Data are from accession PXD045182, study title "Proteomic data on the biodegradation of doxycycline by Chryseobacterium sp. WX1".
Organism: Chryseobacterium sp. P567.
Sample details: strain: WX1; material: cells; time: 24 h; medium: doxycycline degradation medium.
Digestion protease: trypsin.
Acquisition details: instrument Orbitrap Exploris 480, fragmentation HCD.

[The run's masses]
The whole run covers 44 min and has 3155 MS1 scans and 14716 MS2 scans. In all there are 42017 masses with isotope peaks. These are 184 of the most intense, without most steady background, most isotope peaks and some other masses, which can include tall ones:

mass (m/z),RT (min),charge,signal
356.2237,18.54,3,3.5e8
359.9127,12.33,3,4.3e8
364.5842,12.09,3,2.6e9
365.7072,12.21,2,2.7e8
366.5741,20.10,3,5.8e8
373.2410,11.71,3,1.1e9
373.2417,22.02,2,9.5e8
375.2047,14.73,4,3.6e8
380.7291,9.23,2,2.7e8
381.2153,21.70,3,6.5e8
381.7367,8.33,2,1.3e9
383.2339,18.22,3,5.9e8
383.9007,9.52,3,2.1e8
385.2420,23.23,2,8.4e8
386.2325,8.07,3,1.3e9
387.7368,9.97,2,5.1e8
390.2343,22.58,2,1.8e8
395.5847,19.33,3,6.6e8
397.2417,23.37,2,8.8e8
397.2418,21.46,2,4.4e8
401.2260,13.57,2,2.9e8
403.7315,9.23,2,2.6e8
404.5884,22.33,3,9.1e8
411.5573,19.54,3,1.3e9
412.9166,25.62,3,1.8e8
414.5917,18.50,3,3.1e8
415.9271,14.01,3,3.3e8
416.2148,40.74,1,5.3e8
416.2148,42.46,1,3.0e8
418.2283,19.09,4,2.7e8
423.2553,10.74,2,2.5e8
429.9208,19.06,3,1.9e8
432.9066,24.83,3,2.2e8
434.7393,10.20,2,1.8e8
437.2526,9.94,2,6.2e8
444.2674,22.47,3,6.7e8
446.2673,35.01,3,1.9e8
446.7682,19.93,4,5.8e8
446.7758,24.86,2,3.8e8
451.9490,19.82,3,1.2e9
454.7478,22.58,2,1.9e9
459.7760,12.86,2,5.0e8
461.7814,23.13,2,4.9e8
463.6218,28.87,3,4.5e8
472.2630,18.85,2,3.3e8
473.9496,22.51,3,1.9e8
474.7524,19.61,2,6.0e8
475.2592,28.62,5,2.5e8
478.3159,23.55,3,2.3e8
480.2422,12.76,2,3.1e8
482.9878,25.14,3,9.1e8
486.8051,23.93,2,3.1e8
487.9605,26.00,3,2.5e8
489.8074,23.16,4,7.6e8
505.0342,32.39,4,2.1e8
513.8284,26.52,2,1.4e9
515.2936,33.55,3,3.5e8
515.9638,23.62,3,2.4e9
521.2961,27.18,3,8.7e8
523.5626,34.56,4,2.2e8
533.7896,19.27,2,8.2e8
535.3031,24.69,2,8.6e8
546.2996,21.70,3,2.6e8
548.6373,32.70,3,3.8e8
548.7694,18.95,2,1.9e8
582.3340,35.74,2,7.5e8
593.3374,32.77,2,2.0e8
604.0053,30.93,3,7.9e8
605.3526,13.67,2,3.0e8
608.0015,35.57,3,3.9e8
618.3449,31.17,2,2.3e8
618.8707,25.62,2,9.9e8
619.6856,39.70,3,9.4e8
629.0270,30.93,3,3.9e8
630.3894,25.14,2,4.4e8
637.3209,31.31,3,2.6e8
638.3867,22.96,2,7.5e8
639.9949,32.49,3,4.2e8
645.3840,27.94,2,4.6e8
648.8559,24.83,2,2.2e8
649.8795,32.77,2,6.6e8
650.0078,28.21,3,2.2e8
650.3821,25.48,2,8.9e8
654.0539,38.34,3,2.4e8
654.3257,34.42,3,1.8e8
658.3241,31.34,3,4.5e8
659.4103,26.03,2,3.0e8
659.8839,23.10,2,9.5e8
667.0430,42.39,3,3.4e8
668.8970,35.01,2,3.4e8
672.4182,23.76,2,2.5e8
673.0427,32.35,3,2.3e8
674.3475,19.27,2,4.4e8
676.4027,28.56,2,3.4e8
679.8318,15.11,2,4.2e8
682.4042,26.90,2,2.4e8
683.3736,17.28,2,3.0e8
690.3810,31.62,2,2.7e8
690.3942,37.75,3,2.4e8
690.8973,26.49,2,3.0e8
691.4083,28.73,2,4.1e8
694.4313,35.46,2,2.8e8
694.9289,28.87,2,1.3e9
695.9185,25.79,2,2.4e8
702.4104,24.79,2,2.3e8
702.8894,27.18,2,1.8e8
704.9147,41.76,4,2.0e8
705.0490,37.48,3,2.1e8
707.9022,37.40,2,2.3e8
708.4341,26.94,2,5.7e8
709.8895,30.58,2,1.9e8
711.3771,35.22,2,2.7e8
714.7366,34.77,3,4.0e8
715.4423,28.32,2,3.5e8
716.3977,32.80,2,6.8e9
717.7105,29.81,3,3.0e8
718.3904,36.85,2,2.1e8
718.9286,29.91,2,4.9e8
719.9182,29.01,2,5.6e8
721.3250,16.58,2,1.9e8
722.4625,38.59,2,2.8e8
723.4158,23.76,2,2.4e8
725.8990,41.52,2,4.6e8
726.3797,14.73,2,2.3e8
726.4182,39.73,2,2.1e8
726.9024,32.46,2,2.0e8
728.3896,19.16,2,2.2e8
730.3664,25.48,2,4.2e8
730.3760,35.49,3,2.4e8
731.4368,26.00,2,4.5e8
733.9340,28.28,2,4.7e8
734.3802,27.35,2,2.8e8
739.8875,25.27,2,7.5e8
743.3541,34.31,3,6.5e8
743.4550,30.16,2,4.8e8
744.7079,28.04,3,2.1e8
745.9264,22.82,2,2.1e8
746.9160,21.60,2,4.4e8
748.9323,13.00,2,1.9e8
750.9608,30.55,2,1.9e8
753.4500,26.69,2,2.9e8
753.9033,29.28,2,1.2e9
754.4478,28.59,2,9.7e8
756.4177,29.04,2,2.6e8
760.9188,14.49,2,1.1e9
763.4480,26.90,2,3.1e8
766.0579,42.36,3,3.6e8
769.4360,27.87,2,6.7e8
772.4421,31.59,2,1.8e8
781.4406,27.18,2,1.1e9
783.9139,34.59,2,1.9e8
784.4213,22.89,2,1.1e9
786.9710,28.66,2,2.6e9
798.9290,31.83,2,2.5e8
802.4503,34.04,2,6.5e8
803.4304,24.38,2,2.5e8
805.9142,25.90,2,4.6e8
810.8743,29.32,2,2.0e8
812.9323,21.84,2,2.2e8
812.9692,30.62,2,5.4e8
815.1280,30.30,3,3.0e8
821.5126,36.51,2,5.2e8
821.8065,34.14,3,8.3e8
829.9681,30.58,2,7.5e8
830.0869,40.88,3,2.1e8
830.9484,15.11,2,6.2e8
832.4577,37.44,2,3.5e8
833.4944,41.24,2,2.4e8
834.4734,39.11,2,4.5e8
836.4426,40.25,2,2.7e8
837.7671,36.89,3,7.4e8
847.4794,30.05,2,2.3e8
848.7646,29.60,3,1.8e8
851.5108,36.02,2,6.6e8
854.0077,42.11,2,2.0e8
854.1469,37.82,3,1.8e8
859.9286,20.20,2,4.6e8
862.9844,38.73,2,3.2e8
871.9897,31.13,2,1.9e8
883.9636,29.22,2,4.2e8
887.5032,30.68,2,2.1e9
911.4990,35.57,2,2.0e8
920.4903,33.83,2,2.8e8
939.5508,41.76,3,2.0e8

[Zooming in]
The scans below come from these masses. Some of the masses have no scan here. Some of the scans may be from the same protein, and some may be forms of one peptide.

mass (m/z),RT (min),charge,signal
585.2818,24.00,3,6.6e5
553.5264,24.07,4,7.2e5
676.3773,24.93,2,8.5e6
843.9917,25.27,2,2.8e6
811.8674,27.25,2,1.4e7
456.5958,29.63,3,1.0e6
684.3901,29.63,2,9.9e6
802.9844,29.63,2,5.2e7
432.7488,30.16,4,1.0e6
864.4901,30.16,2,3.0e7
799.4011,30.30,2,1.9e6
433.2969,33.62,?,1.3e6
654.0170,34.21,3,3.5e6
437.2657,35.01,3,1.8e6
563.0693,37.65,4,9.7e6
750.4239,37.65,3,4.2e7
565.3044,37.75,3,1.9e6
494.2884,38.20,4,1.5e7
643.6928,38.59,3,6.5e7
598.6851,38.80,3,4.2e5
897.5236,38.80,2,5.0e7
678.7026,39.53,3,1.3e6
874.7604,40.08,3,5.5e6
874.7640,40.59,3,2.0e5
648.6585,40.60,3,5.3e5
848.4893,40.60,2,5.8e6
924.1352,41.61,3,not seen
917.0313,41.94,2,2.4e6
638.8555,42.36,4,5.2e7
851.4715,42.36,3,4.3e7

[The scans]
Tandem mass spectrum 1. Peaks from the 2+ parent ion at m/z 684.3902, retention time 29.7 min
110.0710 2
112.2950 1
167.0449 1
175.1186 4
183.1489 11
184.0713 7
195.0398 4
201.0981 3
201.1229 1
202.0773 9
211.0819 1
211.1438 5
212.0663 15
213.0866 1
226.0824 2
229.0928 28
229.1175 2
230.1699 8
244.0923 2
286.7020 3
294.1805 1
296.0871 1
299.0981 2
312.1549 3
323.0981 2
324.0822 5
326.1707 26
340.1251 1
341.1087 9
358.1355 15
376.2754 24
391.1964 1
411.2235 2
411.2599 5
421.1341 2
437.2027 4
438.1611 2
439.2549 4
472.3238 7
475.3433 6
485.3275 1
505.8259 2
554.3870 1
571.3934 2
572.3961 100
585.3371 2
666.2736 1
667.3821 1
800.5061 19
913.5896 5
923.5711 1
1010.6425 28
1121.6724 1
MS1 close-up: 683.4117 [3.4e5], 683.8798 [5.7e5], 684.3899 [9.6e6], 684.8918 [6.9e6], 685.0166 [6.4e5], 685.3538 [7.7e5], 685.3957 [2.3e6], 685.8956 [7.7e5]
What each peak is:
376.2754  y1
475.3433  y2
572.3961  y3
800.5061  y5
913.5896  y6
1010.6425  y7
505.8259  y7++
229.0928  b2
358.1355  b3
554.3870  y3-H2O
1121.6724  y8-H2O
211.0819  b2-H2O
212.0663  b2-NH3
340.1251  b3-H2O
341.1087  b3-NH3
438.1611  b4-NH3
666.2736  b6-NH3
201.0981  a2
183.1489  internal PI-CO
201.1229  internal ID-CO
211.1438  internal PI
226.0824  internal NE-H2O
229.1175  internal ID
244.0923  internal NE
326.1707  internal PID
439.2549  internal PIDL
230.1699  whole tag
Candidates, best first:
1. NNEPIDLPVK[+229.1629] | very strong, 99%

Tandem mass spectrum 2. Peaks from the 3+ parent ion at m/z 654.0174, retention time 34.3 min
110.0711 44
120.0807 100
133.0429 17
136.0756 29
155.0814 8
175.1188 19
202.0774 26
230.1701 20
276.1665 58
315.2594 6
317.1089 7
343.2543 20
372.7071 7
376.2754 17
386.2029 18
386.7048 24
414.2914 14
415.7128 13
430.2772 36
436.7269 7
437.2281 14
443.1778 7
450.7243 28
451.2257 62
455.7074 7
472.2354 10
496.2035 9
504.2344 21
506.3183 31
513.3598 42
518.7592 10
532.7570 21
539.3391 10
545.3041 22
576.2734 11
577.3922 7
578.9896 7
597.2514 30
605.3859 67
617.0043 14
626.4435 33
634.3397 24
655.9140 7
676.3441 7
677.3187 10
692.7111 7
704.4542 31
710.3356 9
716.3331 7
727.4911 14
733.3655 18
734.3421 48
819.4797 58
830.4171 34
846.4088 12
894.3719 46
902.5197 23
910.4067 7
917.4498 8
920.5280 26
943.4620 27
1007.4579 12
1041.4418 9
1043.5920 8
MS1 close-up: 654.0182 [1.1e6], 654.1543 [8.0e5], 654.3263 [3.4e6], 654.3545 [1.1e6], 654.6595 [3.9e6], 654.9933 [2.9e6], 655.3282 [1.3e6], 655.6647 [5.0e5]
What each peak is:
175.1188  y1
430.2772  y4
545.3041  y5
676.3441  y6
733.3655  y7
830.4171  y8
415.7128  y8++
917.4498  y9
343.2543  b1
414.2914  b2
513.3598  b3
626.4435  b4
727.4911  b5
1043.5920  b9
716.3331  y7-NH3
315.2594  a1
317.1089  internal SGGD
230.1701  whole tag
Candidates, best first:
1. [+229.1629]-IAVLTSGGDSPGMN[+0.9840]AALR | very strong, 99%

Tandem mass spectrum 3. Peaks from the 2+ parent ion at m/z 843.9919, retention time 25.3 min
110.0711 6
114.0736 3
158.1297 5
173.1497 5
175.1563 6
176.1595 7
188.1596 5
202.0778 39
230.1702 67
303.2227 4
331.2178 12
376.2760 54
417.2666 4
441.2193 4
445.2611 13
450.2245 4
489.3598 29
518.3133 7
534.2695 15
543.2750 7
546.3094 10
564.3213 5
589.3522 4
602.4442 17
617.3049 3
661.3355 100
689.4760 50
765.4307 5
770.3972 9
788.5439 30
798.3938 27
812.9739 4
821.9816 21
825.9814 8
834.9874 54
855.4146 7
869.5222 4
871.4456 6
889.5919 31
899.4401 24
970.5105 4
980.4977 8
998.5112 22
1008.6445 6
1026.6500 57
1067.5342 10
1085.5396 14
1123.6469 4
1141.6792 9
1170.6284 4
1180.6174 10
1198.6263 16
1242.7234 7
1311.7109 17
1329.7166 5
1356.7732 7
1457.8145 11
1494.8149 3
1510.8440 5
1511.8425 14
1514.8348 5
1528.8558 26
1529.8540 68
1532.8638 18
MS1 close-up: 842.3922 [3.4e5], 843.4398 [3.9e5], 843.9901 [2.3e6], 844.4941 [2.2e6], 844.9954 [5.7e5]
What each peak is:
376.2760  y1
489.3598  y2
602.4442  y3
689.4760  y4
788.5439  y5
889.5919  y6
1026.6500  y7
1141.6792  y8
1242.7234  y9
1356.7732  y10
331.2178  b1
445.2611  b2
546.3094  b3
661.3355  b4
798.3938  b5
899.4401  b6
450.2245  b6++
998.5112  b7
1085.5396  b8
543.2750  b8++
1198.6263  b9
1311.7109  b10
1008.6445  y7-H2O
441.2193  b6-H2O++
980.4977  b7-H2O
1067.5342  b8-H2O
534.2695  b8-H2O++
1180.6174  b9-H2O
303.2227  a1
417.2666  a2
518.3133  a3
770.3972  a5
871.4456  a6
970.5105  a7
1170.6284  a9
834.9874  p-H2O++
110.0711  H immonium
230.1702  whole tag
Candidates, best first:
1. [+229.1629]-TNTDHTVSLLK[+229.1629] | very strong, 99%

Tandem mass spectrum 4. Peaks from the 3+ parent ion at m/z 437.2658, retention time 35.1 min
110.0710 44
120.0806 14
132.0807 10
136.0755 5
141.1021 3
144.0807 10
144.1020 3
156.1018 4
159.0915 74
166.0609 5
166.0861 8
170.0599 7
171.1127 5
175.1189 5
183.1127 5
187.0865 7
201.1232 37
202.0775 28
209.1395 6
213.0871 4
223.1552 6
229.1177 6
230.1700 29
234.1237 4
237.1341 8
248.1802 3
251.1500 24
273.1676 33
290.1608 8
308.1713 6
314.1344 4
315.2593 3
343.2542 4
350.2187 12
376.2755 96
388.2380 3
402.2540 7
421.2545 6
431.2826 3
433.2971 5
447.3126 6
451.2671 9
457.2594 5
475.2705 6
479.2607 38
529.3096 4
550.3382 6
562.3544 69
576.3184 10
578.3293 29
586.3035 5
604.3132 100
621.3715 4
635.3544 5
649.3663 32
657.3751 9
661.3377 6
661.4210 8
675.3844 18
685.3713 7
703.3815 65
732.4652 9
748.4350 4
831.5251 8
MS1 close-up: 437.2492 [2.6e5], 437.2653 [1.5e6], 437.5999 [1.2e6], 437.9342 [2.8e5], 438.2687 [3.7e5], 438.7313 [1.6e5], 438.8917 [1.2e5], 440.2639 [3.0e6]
What each peak is:
376.2755  y1
562.3544  y2
661.4210  y3
732.4652  y4
831.5251  y5
229.1177  b2
479.2607  b4
578.3293  b5
649.3663  b6
748.4350  b7
273.1676  y2-NH3++
201.1232  a2
451.2671  a4
550.3382  a5
621.3715  a6
171.1127  internal VA
209.1395  internal HV-CO
223.1552  internal LH-CO
237.1341  internal HV
251.1500  internal LH
308.1713  internal HVA
350.2187  internal LHV
421.2545  internal LHVA
110.0710  H immonium
159.0915  W immonium
230.1700  whole tag
Candidates, best first:
1. DILHVAVWK[+229.1629] | very strong, 99%

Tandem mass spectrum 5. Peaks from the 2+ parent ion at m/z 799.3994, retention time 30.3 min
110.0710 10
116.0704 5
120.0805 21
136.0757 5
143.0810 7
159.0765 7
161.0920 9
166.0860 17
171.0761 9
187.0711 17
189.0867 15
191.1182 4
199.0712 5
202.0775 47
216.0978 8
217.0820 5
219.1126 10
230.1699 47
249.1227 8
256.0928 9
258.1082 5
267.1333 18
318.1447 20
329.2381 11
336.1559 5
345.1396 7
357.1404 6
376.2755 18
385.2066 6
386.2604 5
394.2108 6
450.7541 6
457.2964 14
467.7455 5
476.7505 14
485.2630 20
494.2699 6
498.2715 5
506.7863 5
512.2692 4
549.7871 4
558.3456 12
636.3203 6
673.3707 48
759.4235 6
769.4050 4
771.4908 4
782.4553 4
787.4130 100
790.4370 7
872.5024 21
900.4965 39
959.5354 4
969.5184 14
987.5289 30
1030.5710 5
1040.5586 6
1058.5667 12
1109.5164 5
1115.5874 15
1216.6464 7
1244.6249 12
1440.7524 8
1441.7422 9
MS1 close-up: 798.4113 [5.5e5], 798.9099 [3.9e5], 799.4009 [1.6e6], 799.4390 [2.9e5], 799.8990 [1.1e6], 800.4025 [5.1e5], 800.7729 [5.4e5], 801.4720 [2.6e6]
What each peak is:
166.0860  y1
267.1333  y2
329.2381  b1
386.2604  b2
457.2964  b3
558.3456  b4
673.3707  b5
787.4130  b6
900.4965  b7
987.5289  b8
1058.5667  b9
1115.5874  b10
1244.6249  b11
249.1227  y2-H2O
336.1559  y3-H2O
769.4050  b6-H2O
969.5184  b8-H2O
1040.5586  b9-H2O
759.4235  a6
872.5024  a7
959.5354  a8
1030.5710  a9
159.0765  internal SA
161.0920  internal ST-CO
171.0761  internal ST-H2O
187.0711  internal GE
189.0867  internal ST
199.0712  internal TD-H2O
216.0978  internal SAG
217.0820  internal TD
258.1082  internal AGE
345.1396  internal GATD
120.0805  F immonium
230.1699  whole tag
Candidates, best first:
1. [+229.1629]-VGATDNISAGESTF | very strong, 99%

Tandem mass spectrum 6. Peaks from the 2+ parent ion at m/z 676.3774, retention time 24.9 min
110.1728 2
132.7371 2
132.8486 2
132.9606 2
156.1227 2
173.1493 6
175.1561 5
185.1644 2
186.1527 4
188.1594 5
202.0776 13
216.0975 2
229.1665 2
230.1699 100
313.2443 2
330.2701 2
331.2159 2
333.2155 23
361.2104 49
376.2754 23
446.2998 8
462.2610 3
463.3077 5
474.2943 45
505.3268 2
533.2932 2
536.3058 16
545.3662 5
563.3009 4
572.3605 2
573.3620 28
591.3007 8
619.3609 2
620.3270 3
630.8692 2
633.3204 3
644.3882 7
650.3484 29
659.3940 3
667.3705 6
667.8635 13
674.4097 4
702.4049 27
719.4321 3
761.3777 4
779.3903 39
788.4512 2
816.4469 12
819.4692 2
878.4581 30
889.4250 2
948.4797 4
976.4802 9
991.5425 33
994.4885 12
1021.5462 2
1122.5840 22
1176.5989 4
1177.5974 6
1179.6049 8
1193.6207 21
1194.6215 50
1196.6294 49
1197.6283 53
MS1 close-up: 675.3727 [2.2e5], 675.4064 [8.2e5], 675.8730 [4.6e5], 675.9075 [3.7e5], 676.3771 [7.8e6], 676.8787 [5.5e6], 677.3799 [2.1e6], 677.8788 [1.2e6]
What each peak is:
376.2754  y1
536.3058  y2
650.3484  y3
779.3903  y4
878.4581  y5
991.5425  y6
361.2104  b1
474.2943  b2
573.3620  b3
702.4049  b4
816.4469  b5
976.4802  b6
633.3204  y3-NH3
761.3777  y4-H2O
333.2155  a1
446.2998  a2
545.3662  a3
674.4097  a4
788.4512  a5
948.4797  a6
667.3705  p-H2O++
667.8635  p-NH3++
230.1699  whole tag
Candidates, best first:
1. [+229.1629]-MLVENC[+57.0215]K[+229.1629] | very strong, 99%

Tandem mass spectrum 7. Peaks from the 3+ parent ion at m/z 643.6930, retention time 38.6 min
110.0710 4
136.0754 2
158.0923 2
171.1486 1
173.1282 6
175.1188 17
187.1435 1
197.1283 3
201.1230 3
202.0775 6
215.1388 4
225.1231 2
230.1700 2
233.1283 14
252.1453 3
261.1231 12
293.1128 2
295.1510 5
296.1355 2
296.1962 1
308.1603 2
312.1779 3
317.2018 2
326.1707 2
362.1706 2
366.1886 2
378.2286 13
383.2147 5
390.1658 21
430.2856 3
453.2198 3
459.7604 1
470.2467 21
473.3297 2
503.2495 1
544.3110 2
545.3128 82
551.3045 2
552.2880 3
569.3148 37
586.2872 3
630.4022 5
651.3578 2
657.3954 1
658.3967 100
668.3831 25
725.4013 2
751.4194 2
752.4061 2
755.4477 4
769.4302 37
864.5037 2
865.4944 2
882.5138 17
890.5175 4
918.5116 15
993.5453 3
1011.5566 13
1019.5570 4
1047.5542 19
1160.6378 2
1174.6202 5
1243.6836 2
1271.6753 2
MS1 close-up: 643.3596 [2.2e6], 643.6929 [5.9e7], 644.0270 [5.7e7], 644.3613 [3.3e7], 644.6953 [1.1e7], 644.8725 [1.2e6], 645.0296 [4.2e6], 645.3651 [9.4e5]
What each peak is:
175.1188  y1
312.1779  y2
383.2147  y3
470.2467  y4
569.3148  y5
668.3831  y6
769.4302  y7
882.5138  y8
1011.5566  y9
1174.6202  y10
1271.6753  y11
317.2018  b1
430.2856  b2
545.3128  b3
658.3967  b4
755.4477  b5
918.5116  b6
1047.5542  b7
1160.6378  b8
158.0923  y1-NH3
295.1510  y2-NH3
366.1886  y3-NH3
453.2198  y4-NH3
551.3045  y5-H2O
552.2880  y5-NH3
651.3578  y6-NH3
751.4194  y7-H2O
752.4061  y7-NH3
864.5037  y8-H2O
865.4944  y8-NH3
993.5453  y9-H2O
1243.6836  b9-H2O
630.4022  a4
890.5175  a6
1019.5570  a7
173.1282  internal TV-CO
187.1435  internal LT-CO
197.1283  internal LT-H2O
201.1230  internal TV
215.1388  internal LT
233.1283  internal PY-CO
261.1231  internal PY
293.1128  internal YE
296.1355  internal SAH
326.1707  internal DIP
390.1658  internal PYE
503.2495  internal IPYE
110.0710  H immonium
136.0754  Y immonium
230.1700  whole tag
Candidates, best first:
1. [+229.1629]-SLDIPYELTVVSAHR | very strong, 99%

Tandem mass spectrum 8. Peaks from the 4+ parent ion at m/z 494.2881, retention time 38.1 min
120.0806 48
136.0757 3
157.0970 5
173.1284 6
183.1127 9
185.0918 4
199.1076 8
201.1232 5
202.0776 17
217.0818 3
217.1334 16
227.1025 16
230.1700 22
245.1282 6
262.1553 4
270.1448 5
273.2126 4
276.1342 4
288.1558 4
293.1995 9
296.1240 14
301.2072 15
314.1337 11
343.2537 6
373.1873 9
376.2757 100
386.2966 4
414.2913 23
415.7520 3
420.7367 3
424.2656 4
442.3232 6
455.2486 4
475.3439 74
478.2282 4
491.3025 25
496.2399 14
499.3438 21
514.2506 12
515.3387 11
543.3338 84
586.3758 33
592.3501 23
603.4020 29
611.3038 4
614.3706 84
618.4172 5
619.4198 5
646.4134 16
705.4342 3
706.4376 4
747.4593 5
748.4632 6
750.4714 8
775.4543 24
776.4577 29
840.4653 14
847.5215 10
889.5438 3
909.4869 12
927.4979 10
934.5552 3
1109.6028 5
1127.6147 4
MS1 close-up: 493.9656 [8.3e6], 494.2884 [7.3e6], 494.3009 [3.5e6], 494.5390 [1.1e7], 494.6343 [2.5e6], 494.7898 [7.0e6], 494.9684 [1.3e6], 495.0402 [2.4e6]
What each peak is:
376.2757  y1
475.3439  y2
603.4020  y3
750.4714  y4
847.5215  y5
424.2656  y5++
934.5552  y6
301.2072  b1
414.2913  b2
543.3338  b3
614.3706  b4
840.4653  b6
927.4979  b7
1127.6147  b9
586.3758  y3-NH3
415.7520  y5-NH3++
909.4869  b7-H2O
1109.6028  b9-H2O
273.2126  a1
386.2966  a2
515.3387  a3
157.0970  internal SP-CO
173.1284  internal SL-CO
183.1127  internal SL-H2O
185.0918  internal SP
199.1076  internal PE-CO
201.1232  internal SL
217.0818  internal ES
217.1334  internal PF-CO
227.1025  internal PE
245.1282  internal PF
270.1448  internal SLS-H2O
276.1342  internal FQ
288.1558  internal SLS
296.1240  internal PES-H2O
314.1337  internal PES
373.1873  internal PFQ
514.2506  internal PESLS
611.3038  internal PESLSP
120.0806  F immonium
230.1700  whole tag
Candidates, best first:
1. [+229.1629]-ALEAPESLSPFQVK[+229.1629] | very strong, 99%

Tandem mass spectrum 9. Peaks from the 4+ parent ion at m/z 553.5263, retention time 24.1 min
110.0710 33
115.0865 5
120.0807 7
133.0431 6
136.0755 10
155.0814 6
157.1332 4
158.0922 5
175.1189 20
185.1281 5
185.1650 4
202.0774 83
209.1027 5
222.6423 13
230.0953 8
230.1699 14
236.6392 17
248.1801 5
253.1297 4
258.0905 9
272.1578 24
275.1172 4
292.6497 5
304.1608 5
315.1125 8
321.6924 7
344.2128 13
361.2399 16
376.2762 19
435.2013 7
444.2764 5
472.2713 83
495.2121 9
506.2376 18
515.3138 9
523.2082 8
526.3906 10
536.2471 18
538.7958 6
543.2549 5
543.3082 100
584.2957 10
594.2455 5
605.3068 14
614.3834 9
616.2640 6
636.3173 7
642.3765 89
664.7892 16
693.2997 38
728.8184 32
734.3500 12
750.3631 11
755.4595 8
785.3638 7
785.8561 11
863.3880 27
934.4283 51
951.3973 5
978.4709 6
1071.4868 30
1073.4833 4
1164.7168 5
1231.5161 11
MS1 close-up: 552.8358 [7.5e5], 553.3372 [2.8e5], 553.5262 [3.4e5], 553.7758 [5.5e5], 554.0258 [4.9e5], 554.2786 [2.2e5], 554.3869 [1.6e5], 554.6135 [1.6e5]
What each peak is:
175.1189  y1
304.1608  y2
435.2013  y3
506.2376  y4
605.3068  y5
734.3500  y6
863.3880  y7
934.4283  y8
1071.4868  y9
536.2471  y9++
1231.5161  y10
616.2640  y10++
664.7892  y11++
693.2997  y12++
728.8184  y13++
785.3638  y14++
344.2128  b1
472.2713  b2
543.3082  b3
642.3765  b4
755.4595  b5
158.0922  y1-NH3
444.2764  a2
515.3138  a3
614.3834  a4
155.0814  internal GP
157.1332  internal IA-CO
185.1281  internal IA
209.1027  internal HA
230.0953  internal PC[+57.0215]-CO
258.0905  internal PC[+57.0215]
315.1125  internal GPC[+57.0215]
110.0710  H immonium
133.0431  C(cam) immonium
230.1699  whole tag
Candidates, best first:
1. [+229.1629]-NQAVIAGPC[+57.0215]HAEEVAMER | very strong, 99%

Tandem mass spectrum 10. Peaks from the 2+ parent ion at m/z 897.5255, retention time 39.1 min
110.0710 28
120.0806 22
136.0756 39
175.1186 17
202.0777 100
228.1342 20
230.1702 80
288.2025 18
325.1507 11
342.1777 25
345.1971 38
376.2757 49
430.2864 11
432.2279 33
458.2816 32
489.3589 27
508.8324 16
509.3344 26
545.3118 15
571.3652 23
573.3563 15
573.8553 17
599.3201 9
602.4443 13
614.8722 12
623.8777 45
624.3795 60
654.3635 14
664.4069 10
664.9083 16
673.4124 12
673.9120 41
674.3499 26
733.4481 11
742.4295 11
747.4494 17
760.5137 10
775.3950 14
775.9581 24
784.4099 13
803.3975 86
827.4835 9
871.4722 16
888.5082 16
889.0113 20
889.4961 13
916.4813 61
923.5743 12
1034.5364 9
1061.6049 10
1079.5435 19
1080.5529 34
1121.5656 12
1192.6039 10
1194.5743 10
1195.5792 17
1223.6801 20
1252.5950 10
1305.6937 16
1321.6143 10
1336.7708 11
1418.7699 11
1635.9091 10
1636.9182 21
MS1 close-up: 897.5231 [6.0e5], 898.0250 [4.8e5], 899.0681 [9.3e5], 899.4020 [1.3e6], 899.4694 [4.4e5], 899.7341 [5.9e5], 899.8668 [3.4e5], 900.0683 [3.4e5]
What each peak is:
376.2757  y1
489.3589  y2
602.4443  y3
760.5137  y5
923.5743  y6
1223.6801  y9
1336.7708  y10
345.1971  b1
458.2816  b2
571.3652  b3
742.4295  b5
871.4722  b6
1034.5364  b7
1121.5656  b8
1192.6039  b9
1305.6937  b10
1418.7699  b11
430.2864  a2
889.0113  p-NH3++
136.0756  Y immonium
230.1702  whole tag
Candidates, best first:
1. [+229.1629]-DILGNEYSAILK[+229.1629] | very strong, 99%

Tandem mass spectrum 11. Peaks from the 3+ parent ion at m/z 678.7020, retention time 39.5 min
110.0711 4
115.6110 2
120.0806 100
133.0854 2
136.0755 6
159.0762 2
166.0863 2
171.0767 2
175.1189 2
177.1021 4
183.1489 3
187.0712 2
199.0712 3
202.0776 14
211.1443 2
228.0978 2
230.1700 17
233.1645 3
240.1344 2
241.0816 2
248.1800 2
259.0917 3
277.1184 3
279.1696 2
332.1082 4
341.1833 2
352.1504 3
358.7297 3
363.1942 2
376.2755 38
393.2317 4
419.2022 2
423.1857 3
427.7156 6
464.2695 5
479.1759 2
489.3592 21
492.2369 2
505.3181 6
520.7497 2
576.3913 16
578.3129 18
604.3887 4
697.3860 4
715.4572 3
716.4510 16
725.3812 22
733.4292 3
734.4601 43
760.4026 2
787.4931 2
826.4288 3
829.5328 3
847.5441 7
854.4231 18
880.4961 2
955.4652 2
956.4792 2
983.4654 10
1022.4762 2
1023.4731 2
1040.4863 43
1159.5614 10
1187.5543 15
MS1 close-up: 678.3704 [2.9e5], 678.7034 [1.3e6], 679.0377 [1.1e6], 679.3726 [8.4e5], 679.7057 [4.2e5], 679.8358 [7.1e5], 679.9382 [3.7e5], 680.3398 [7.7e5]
What each peak is:
376.2755  y1
489.3592  y2
576.3913  y3
734.4601  y5
847.5441  y6
393.2317  b1
464.2695  b2
578.3129  b3
725.3812  b4
854.4231  b5
983.4654  b6
1040.4863  b7
1187.5543  b8
716.4510  y5-H2O
358.7297  y5-H2O++
829.5328  y6-H2O
1022.4762  b7-H2O
697.3860  a4
826.4288  a5
955.4652  a6
1159.5614  a8
159.0762  internal GT
187.0712  internal EG
241.0816  internal EE-H2O
259.0917  internal EE
277.1184  internal FE
120.0806  F immonium
136.0755  Y immonium
230.1700  whole tag
1023.4731  b7-H2O isotope
Candidates, best first:
1. [+229.1629]-YANFEEGFIGTSLK[+229.1629] | very strong, 99%

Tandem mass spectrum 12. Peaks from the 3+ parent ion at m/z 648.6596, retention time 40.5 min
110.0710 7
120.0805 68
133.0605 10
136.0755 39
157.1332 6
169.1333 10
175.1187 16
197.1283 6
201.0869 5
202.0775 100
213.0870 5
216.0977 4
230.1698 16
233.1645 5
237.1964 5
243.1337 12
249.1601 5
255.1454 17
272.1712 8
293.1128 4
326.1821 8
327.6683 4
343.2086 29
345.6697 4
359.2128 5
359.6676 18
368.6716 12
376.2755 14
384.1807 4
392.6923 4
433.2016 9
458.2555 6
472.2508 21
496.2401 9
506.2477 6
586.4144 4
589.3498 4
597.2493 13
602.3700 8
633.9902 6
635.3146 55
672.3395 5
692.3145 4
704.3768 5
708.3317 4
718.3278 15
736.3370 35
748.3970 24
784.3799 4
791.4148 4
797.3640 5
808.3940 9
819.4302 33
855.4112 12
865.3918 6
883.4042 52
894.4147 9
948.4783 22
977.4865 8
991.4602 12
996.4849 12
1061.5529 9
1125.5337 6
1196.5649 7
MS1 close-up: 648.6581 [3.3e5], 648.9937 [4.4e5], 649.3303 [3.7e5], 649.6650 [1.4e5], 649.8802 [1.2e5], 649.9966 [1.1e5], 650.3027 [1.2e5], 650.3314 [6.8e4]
What each peak is:
175.1187  y1
272.1712  y2
343.2086  y3
472.2508  y4
635.3146  y5
748.3970  y6
819.4302  y7
948.4783  y8
1061.5529  y9
359.2128  b1
506.2477  b2
736.3370  b4
883.4042  b5
996.4849  b6
1125.5337  b7
1196.5649  b8
255.1454  y2-NH3
326.1821  y3-NH3
784.3799  y13-H2O++
672.3395  b4-CH4SO
718.3278  b4-H2O
865.3918  b5-H2O
855.4112  a5
201.0869  internal EA
243.1337  internal LE
293.1128  internal YE
120.0805  F immonium
136.0755  Y immonium
230.1698  whole tag
Candidates, best first:
1. [+229.1629]-EM[+15.9949]ETFLEAIYEAPR | very strong, 99%

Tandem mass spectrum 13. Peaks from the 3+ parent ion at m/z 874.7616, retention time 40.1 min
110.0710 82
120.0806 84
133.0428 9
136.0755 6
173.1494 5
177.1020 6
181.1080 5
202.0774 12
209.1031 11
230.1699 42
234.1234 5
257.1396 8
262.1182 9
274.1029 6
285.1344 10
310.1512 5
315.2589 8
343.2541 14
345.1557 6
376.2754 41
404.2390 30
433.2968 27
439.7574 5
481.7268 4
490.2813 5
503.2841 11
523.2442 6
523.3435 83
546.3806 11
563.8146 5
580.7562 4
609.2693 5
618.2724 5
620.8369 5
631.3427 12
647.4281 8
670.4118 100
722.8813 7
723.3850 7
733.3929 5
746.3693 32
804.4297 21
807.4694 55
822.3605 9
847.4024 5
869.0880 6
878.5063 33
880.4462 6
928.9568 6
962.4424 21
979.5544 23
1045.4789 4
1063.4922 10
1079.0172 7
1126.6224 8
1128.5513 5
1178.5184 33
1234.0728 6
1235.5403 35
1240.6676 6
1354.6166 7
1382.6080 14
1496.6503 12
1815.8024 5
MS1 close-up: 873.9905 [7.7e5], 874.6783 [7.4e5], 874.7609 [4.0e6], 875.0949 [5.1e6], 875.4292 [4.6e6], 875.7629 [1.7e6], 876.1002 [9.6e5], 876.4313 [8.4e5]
What each peak is:
376.2754  y1
523.3435  y2
670.4118  y3
807.4694  y4
404.2390  y4++
878.5063  y5
439.7574  y5++
979.5544  y6
490.2813  y6++
1126.6224  y7
563.8146  y7++
1240.6676  y8
620.8369  y8++
722.8813  y10++
343.2541  b1
503.2841  b2
631.3427  b3
746.3693  b4
962.4424  b6
1063.4922  b7
1178.5184  b8
1235.5403  b9
1382.6080  b10
1496.6503  b11
1815.8024  b14
1045.4789  b7-H2O
315.2589  a1
1354.6166  a10
869.0880  p-NH3+++
181.1080  internal AH-CO
209.1031  internal AH
234.1234  internal FN-CO
257.1396  internal HF-CO
262.1182  internal FN
274.1029  internal TDG
285.1344  internal HF
310.1512  internal TAH
110.0710  H immonium
120.0806  F immonium
133.0428  C(cam) immonium
230.1699  whole tag
723.3850  y10++ isotope
Candidates, best first:
1. [+229.1629]-LC[+57.0215]QDESTDGFNFTAHFFK[+229.1629] | very strong, 99%

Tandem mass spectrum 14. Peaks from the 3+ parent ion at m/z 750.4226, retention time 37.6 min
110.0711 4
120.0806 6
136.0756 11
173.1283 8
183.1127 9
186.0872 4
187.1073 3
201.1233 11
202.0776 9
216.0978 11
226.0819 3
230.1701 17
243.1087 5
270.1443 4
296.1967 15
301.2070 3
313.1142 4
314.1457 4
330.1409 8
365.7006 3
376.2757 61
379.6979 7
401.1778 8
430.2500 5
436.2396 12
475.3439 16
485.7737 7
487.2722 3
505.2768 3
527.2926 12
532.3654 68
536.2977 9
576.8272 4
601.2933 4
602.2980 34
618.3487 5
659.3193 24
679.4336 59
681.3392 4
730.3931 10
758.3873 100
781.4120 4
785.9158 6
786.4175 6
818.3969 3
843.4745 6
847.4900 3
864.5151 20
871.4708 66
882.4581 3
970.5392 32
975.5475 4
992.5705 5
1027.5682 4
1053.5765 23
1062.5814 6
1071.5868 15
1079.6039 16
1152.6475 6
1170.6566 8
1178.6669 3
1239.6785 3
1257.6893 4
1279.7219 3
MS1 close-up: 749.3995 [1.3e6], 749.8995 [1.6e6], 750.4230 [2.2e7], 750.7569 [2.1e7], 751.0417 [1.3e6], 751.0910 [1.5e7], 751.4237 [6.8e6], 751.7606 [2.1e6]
What each peak is:
376.2757  y1
475.3439  y2
532.3654  y3
679.4336  y4
864.5151  y6
992.5705  y7
1079.6039  y8
1178.6669  y9
1279.7219  y10
301.2070  b1
430.2500  b2
487.2722  b3
602.2980  b4
659.3193  b5
758.3873  b6
871.4708  b7
970.5392  b8
1071.5868  b9
1170.6566  b10
1257.6893  b11
847.4900  y6-NH3
975.5475  y7-NH3
1062.5814  y8-NH3
1053.5765  b9-H2O
1152.6475  b10-H2O
1239.6785  b11-H2O
730.3931  a6
843.4745  a7
173.1283  internal VT-CO
183.1127  internal VT-H2O
186.0872  internal NA
187.1073  internal VS
201.1233  internal VT
216.0978  internal SQ
243.1087  internal QN
314.1457  internal QNA
330.1409  internal SQN
401.1778  internal SQNA
120.0806  F immonium
230.1701  whole tag
Candidates, best first:
1. [+229.1629]-AEGN[+0.9840]GVIVTVSQNAFGVK[+229.1629] | very strong, 99%

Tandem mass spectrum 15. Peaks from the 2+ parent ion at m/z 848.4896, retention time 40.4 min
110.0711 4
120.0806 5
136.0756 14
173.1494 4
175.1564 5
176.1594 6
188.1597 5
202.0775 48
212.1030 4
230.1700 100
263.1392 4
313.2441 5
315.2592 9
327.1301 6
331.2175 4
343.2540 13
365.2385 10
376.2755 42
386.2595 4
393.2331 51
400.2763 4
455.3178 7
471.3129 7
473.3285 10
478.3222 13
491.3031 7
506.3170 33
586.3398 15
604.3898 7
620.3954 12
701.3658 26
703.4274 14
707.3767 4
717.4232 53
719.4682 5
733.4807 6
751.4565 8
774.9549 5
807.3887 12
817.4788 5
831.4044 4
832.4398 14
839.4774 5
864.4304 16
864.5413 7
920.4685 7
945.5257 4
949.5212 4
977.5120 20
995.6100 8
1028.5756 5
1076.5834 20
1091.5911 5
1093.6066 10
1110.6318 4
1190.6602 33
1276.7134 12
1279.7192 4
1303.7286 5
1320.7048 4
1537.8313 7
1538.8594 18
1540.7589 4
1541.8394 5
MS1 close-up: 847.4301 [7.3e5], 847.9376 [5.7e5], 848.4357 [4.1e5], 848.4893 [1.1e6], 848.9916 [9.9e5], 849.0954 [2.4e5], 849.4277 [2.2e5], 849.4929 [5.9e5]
What each peak is:
376.2755  y1
491.3031  y2
604.3898  y3
751.4565  y4
864.5413  y5
1093.6066  y7
1190.6602  y8
393.2331  b1
506.3170  b2
832.4398  b5
945.5257  b6
1320.7048  b9
1076.5834  y7-NH3
365.2385  a1
478.3222  a2
839.4774  p-H2O++
212.1030  internal PN
327.1301  internal PND
120.0806  F immonium
136.0756  Y immonium
230.1700  whole tag
Candidates, best first:
1. [+229.1629]-YIPNDIFLDK[+229.1629] | very strong, 99%

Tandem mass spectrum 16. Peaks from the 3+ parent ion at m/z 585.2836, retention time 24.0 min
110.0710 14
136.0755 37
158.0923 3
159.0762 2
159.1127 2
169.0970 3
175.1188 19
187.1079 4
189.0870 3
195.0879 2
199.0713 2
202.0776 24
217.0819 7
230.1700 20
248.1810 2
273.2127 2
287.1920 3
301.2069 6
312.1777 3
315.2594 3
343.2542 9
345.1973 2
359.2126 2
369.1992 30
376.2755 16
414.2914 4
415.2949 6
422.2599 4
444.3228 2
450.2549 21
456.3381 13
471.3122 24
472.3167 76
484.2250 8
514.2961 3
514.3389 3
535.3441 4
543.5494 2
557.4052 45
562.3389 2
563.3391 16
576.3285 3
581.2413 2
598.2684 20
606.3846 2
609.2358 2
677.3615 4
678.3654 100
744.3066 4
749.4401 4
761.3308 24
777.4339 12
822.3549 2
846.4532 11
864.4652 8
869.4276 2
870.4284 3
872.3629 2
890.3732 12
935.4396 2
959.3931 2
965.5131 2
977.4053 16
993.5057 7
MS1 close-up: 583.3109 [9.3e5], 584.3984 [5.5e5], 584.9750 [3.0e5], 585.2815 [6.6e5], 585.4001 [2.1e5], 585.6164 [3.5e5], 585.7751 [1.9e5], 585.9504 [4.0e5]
What each peak is:
175.1188  y1
312.1777  y2
369.1992  y3
484.2250  y4
598.2684  y5
761.3308  y6
890.3732  y7
977.4053  y8
287.1920  b1
450.2549  b2
563.3391  b3
678.3654  b4
777.4339  b5
864.4652  b6
993.5057  b7
158.0923  y1-NH3
581.2413  y5-NH3
744.3066  y6-NH3
872.3629  y7-H2O
959.3931  y8-H2O
846.4532  b6-H2O
422.2599  a2
535.3441  a3
749.4401  a5
965.5131  a7
159.1127  internal VS-CO
169.0970  internal VS-H2O
187.1079  internal VS
189.0870  internal SE-CO
195.0879  internal GH
199.0713  internal SE-H2O
217.0819  internal SE
110.0710  H immonium
136.0755  Y immonium
230.1700  whole tag
Candidates, best first:
1. [+229.1629]-GYLDVSEYNDGHR | very strong, 99%

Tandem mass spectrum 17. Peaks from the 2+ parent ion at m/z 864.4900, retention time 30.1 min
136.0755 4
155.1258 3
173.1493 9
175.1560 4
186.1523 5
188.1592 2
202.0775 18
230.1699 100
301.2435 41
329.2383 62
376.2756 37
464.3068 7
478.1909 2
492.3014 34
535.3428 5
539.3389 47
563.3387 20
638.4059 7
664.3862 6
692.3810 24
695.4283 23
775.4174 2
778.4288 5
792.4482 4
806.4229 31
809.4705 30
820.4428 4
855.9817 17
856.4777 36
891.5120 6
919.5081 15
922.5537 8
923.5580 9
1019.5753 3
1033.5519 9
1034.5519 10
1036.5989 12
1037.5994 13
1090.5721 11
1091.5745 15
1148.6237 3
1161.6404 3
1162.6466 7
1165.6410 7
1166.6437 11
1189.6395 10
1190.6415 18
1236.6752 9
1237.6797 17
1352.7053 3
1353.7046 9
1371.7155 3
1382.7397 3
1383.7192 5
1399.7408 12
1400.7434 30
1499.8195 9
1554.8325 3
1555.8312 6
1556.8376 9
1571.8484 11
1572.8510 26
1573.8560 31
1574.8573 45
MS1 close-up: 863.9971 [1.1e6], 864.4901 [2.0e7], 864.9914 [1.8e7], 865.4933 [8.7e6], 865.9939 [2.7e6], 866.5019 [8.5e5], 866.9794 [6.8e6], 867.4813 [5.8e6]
What each peak is:
376.2756  y1
539.3389  y2
638.4059  y3
695.4283  y4
809.4705  y5
922.5537  y6
1036.5989  y7
1165.6410  y8
1236.6752  y9
1399.7408  y10
329.2383  b1
492.3014  b2
563.3387  b3
692.3810  b4
806.4229  b5
919.5081  b6
1033.5519  b7
1090.5721  b8
1189.6395  b9
1352.7053  b10
792.4482  y5-NH3
1019.5753  y7-NH3
1148.6237  y8-NH3
301.2435  a1
464.3068  a2
535.3428  a3
664.3862  a4
778.4288  a5
891.5120  a6
1161.6404  a9
855.9817  p-NH3++
478.1909  internal YAEN
136.0755  Y immonium
230.1699  whole tag
923.5580  y6 isotope
1034.5519  b7 isotope
1037.5994  y7 isotope
1091.5745  b8 isotope
Candidates, best first:
1. [+229.1629]-VYAENINGVYK[+229.1629] | very strong, 99%

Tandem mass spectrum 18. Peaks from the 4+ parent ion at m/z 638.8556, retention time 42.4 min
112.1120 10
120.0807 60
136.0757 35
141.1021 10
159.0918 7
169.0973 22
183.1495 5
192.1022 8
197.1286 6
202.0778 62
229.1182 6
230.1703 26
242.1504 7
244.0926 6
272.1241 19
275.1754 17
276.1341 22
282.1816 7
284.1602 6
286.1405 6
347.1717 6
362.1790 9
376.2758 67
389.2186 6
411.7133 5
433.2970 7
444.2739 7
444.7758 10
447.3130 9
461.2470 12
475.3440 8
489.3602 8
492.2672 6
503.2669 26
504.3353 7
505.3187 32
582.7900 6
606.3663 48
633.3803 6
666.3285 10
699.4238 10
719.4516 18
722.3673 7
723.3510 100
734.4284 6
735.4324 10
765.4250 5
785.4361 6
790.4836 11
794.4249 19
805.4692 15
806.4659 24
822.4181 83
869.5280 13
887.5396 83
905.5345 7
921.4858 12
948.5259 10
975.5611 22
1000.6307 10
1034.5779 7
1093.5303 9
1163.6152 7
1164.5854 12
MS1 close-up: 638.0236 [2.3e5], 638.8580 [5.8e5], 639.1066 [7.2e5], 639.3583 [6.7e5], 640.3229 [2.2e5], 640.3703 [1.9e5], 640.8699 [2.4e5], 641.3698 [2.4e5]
What each peak is:
376.2758  y1
505.3187  y2
606.3663  y3
719.4516  y4
790.4836  y5
887.5396  y6
444.2739  y6++
1000.6307  y7
503.2669  b3
666.3285  b4
723.3510  b5
822.4181  b6
921.4858  b7
1093.5303  b9
1164.5854  b10
869.5280  y6-H2O
794.4249  a6
141.1021  internal PA-CO
169.0973  internal PA
242.1504  internal QI
244.0926  internal GDA
272.1241  internal VGD
276.1341  internal FQ
282.1816  internal IPA
347.1717  internal AFQ
389.2186  internal FQI
120.0807  F immonium
136.0757  Y immonium
230.1703  whole tag
Candidates, best first:
1. [+229.1629]-SADYGVVGDAFQIIPALTEK[+229.1629] | very strong, 99%

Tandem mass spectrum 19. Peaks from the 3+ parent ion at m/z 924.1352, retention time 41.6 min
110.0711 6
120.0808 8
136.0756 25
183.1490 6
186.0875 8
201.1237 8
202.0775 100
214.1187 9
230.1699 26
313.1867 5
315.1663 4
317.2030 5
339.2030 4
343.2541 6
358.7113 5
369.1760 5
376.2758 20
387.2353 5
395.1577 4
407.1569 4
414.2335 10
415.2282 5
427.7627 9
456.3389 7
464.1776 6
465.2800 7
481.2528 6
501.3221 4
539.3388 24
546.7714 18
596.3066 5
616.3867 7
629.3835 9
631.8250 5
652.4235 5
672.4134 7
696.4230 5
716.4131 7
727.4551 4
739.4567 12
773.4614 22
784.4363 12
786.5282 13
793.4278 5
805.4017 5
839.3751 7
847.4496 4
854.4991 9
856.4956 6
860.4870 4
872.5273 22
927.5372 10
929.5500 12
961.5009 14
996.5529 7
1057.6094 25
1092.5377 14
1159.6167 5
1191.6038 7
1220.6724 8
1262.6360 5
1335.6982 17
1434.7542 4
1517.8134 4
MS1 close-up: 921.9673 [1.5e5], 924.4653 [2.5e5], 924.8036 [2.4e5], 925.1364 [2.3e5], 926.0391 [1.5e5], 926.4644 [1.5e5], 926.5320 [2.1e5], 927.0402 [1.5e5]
What each peak is:
376.2758  y1
539.3388  y2
652.4235  y3
739.4567  y4
996.5529  y7
1159.6167  y8
317.2030  b1
501.3221  b3
629.3835  b4
716.4131  b5
847.4496  b6
961.5009  b7
1092.5377  b8
1191.6038  b9
1262.6360  b10
313.1867  internal AIQ
136.0756  Y immonium
230.1699  whole tag
Candidates, best first:
1. [+229.1629]-SAIQSMNMVAEGYYAADSIYK[+229.1629] | very strong, 99%

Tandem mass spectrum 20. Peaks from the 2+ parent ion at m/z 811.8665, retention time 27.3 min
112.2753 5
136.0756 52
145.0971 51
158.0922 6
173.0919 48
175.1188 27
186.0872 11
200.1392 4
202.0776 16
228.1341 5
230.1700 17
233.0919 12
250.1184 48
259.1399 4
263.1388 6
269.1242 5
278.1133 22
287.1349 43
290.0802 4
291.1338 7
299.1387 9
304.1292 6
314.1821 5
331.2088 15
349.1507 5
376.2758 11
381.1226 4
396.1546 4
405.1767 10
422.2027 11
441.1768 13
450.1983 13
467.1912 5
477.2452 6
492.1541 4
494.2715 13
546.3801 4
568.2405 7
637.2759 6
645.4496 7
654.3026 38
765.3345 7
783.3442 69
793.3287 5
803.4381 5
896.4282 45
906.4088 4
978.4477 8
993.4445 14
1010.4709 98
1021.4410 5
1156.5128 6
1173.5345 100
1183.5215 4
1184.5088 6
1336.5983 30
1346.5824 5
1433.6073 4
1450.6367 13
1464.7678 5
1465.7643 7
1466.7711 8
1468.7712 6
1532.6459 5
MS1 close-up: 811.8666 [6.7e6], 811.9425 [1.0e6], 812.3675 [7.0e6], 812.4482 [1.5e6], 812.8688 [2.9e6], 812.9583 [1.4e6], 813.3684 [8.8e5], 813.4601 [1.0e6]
What each peak is:
175.1188  y1
331.2088  y3
494.2715  y4
654.3026  y5
783.3442  y6
896.4282  y7
1010.4709  y8
1173.5345  y9
1336.5983  y10
1450.6367  y11
173.0919  b2
287.1349  b3
450.1983  b4
158.0922  y1-NH3
314.1821  y3-NH3
477.2452  y4-NH3
637.2759  y5-NH3
765.3345  y6-H2O
993.4445  y8-NH3
1156.5128  y9-NH3
1433.6073  y11-NH3
269.1242  b3-H2O
145.0971  a2
259.1399  a3
422.2027  a4
186.0872  internal AN
200.1392  internal NI-CO
228.1341  internal NI
250.1184  internal NY-CO
278.1133  internal NY
290.0802  internal EC[+57.0215]
349.1507  internal ANY
381.1226  internal C[+57.0215]YG
441.1768  internal NYY
136.0756  Y immonium
Candidates, best first:
1. TANYYNIEC[+57.0215]YGVR | very strong, 99%

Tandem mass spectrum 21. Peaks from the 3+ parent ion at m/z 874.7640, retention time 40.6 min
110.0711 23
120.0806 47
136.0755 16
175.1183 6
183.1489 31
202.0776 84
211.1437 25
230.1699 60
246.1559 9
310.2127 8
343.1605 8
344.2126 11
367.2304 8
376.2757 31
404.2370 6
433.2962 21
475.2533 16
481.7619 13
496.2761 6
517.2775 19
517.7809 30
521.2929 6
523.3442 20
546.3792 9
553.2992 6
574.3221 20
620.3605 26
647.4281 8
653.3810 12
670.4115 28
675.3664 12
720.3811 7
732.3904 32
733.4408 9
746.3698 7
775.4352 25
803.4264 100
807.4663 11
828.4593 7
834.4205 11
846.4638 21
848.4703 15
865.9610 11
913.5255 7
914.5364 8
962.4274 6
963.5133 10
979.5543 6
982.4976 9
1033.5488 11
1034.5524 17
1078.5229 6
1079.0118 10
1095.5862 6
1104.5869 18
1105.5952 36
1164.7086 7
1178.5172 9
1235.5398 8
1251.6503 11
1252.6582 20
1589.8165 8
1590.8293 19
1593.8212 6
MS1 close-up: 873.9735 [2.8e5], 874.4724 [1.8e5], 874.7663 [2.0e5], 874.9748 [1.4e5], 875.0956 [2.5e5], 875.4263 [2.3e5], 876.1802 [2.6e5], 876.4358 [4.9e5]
Same precursor as scan 13. Shared peaks include that scan's b8, b9, y1, y2, y3, y4, y4++ and y6.
What each peak is:
376.2757  y1
523.3442  y2
670.4115  y3
807.4663  y4
404.2370  y4++
979.5543  y6
746.3698  b4
1178.5172  b8
1235.5398  b9
653.3810  y3-NH3
110.0711  H immonium
120.0806  F immonium
230.1699  whole tag
Candidates, best first:
1. [+229.1629]-LC[+57.0215]QDESTDGFNFTAHFFK[+229.1629] | very strong, 99%

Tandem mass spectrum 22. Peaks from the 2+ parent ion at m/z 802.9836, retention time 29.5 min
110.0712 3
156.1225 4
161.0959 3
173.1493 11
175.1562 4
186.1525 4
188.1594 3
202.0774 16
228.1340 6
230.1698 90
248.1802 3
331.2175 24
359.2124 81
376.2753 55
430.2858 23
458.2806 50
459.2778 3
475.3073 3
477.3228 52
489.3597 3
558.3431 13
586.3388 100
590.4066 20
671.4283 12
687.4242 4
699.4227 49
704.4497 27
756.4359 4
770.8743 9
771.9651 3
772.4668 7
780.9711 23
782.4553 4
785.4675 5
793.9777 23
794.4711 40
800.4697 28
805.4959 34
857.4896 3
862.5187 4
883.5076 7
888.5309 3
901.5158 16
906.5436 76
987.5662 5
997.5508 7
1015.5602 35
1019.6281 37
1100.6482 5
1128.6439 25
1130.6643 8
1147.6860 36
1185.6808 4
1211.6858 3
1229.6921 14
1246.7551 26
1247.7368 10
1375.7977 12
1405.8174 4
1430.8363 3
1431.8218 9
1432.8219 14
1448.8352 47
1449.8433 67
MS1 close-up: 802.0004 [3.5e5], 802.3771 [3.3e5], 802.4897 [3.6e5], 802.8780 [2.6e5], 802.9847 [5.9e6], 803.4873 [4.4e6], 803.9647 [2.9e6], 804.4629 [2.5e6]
What each peak is:
376.2753  y1
477.3228  y2
590.4066  y3
704.4497  y4
805.4959  y5
906.5436  y6
1019.6281  y7
1147.6860  y8
1246.7551  y9
359.2124  b1
458.2806  b2
586.3388  b3
699.4227  b4
800.4697  b5
901.5158  b6
1015.5602  b7
1128.6439  b8
1229.6921  b9
687.4242  y4-NH3
888.5309  y6-H2O
1130.6643  y8-NH3
782.4553  b5-H2O
883.5076  b6-H2O
997.5508  b7-H2O
1211.6858  b9-H2O
331.2175  a1
430.2858  a2
558.3431  a3
671.4283  a4
987.5662  a7
1100.6482  a8
793.9777  p-H2O++
794.4711  p-NH3++
228.1340  internal VQ
230.1698  whole tag
Candidates, best first:
1. [+229.1629]-EVQITTNITK[+229.1629] | very strong, 99%

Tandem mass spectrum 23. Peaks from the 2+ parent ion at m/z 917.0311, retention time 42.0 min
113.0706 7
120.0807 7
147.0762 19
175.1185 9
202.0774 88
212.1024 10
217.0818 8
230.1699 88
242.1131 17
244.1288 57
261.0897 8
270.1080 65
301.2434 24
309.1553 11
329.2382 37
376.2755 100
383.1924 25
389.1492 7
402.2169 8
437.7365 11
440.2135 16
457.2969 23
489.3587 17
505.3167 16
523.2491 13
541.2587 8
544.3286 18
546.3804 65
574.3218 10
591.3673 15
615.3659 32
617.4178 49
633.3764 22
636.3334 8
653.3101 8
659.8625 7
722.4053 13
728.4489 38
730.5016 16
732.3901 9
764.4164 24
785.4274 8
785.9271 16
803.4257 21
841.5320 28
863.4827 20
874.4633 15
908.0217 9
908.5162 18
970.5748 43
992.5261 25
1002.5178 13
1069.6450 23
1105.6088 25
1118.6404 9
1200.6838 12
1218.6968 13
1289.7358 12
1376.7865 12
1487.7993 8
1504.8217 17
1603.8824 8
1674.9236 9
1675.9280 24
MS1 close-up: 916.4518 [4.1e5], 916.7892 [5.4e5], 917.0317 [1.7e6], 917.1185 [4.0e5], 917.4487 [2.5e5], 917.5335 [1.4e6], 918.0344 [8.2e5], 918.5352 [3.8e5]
What each peak is:
376.2755  y1
505.3167  y2
633.3764  y3
764.4164  y4
863.4827  y5
992.5261  y6
1105.6088  y7
1218.6968  y8
1289.7358  y9
1504.8217  y11
329.2382  b1
457.2969  b2
544.3286  b3
615.3659  b4
728.4489  b5
841.5320  b6
970.5748  b7
1069.6450  b8
1200.6838  b9
1487.7993  y11-NH3
301.2434  a1
908.0217  p-H2O++
908.5162  p-NH3++
389.1492  internal MQE
230.1699  whole tag
Candidates, best first:
1. [+229.1629]-VQSALLEVMQEK[+229.1629] | very strong, 99%

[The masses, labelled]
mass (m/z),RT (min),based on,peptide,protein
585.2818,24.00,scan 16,[+229.1629]-GYLDVSEYNDGHR,a variant or close relative of DNA gyrase/topoisomerase IV subunit A (A0A411DMK3)
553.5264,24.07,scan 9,[+229.1629]-NQAVIAGPC[+57.0215]HAEEVAMER,Glycerol-3-phosphate dehydrogenase (A0A411DU34)
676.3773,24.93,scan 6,[+229.1629]-MLVENC[+57.0215]K[+229.1629],Glycerol-3-phosphate dehydrogenase (A0A411DU34)
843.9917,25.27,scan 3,[+229.1629]-TNTDHTVSLLK[+229.1629],DNA gyrase/topoisomerase IV subunit A (A0A411DMK3)
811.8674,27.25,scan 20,TANYYNIEC[+57.0215]YGVR,pfkA
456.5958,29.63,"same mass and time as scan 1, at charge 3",NNEPIDLPVK[+229.1629],DNA gyrase/topoisomerase IV subunit A (A0A411DMK3)
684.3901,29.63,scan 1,NNEPIDLPVK[+229.1629],DNA gyrase/topoisomerase IV subunit A (A0A411DMK3)
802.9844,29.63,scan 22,[+229.1629]-EVQITTNITK[+229.1629],GNAT family N-acetyltransferase (A0A411DMJ9)
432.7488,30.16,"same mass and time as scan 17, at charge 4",[+229.1629]-VYAENINGVYK[+229.1629],Electron transfer flavoprotein subunit alpha/FixB family protein (A0A1Z3W113)
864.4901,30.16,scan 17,[+229.1629]-VYAENINGVYK[+229.1629],Electron transfer flavoprotein subunit alpha/FixB family protein (A0A1Z3W113)
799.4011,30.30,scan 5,[+229.1629]-VGATDNISAGESTF,mutS
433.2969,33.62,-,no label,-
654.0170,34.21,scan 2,[+229.1629]-IAVLTSGGDSPGMN[+0.9840]AALR,pfkA
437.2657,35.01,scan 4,DILHVAVWK[+229.1629],DNA gyrase/topoisomerase IV subunit A (A0A411DMK3)
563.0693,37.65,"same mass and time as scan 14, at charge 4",[+229.1629]-AEGN[+0.9840]GVIVTVSQNAFGVK[+229.1629],Electron transfer flavoprotein subunit alpha/FixB family protein (A0A1Z3W113)
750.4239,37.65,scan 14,[+229.1629]-AEGN[+0.9840]GVIVTVSQNAFGVK[+229.1629],Electron transfer flavoprotein subunit alpha/FixB family protein (A0A1Z3W113)
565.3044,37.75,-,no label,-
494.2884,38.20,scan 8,[+229.1629]-ALEAPESLSPFQVK[+229.1629],Electron transfer flavoprotein subunit alpha/FixB family protein (A0A1Z3W113)
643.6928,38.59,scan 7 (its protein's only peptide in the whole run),[+229.1629]-SLDIPYELTVVSAHR,purE (rests on one peptide)
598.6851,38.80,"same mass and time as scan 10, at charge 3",[+229.1629]-DILGNEYSAILK[+229.1629],Glycerol-3-phosphate dehydrogenase (A0A411DU34)
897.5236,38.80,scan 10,[+229.1629]-DILGNEYSAILK[+229.1629],Glycerol-3-phosphate dehydrogenase (A0A411DU34)
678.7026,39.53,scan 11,[+229.1629]-YANFEEGFIGTSLK[+229.1629],DNA gyrase/topoisomerase IV subunit A (A0A411DMK3)
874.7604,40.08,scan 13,[+229.1629]-LC[+57.0215]QDESTDGFNFTAHFFK[+229.1629],GNAT family N-acetyltransferase (A0A411DMJ9)
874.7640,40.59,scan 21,[+229.1629]-LC[+57.0215]QDESTDGFNFTAHFFK[+229.1629],GNAT family N-acetyltransferase (A0A411DMJ9)
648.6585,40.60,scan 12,[+229.1629]-EM[+15.9949]ETFLEAIYEAPR,Glycerol-3-phosphate dehydrogenase (A0A411DU34)
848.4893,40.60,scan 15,[+229.1629]-YIPNDIFLDK[+229.1629],mutS
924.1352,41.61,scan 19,[+229.1629]-SAIQSMNMVAEGYYAADSIYK[+229.1629],Glycerol-3-phosphate dehydrogenase (A0A411DU34)
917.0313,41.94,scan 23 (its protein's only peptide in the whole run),[+229.1629]-VQSALLEVMQEK[+229.1629],MoxR family ATPase (A0A1Z3W3W2) (rests on one peptide)
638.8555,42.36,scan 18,[+229.1629]-SADYGVVGDAFQIIPALTEK[+229.1629],Electron transfer flavoprotein subunit alpha/FixB family protein (A0A1Z3W113)
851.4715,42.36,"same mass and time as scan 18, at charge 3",[+229.1629]-SADYGVVGDAFQIIPALTEK[+229.1629],Electron transfer flavoprotein subunit alpha/FixB family protein (A0A1Z3W113)

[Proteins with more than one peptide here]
- Scans 1, 3, 4, 11 and 16: 5 peptides of DNA gyrase/topoisomerase IV subunit A (EU348_10420, A0A411DMK3, Chryseobacterium indologenes) or of its close relatives.
- Scans 2 and 20: 2 peptides of ATP-dependent 6-phosphofructokinase (pfkA, A0A411DKE8, Chryseobacterium indologenes). These scans cover residues 9-26 and 31-43 of its 328 residues.
- Scans 5 and 15: 2 peptides of DNA mismatch repair protein MutS (mutS, A0A411DS10, Chryseobacterium indologenes). These scans cover residues 593-602 and 655-668 of its 863 residues.
- Scans 6, 9, 10, 12 and 19: 5 peptides of Glycerol-3-phosphate dehydrogenase (EU348_14760, A0A411DU34, Chryseobacterium indologenes). These scans cover residues 37-43, 148-165, 198-209, 239-252 and 289-309 of its 346 residues.
- Scans 8, 14, 17 and 18: 4 peptides of Electron transfer flavoprotein subunit alpha/FixB family protein (EG352_04240, A0A1Z3W113, Chryseobacterium indologenes). These scans cover residues 5-15, 114-127, 141-158 and 290-309 of its 315 residues.
- Scans 13, 21 and 22: 2 peptides of GNAT family N-acetyltransferase (EU348_10545, A0A411DMJ9, Chryseobacterium indologenes). These scans cover residues 382-399 and 791-800 of its 802 residues.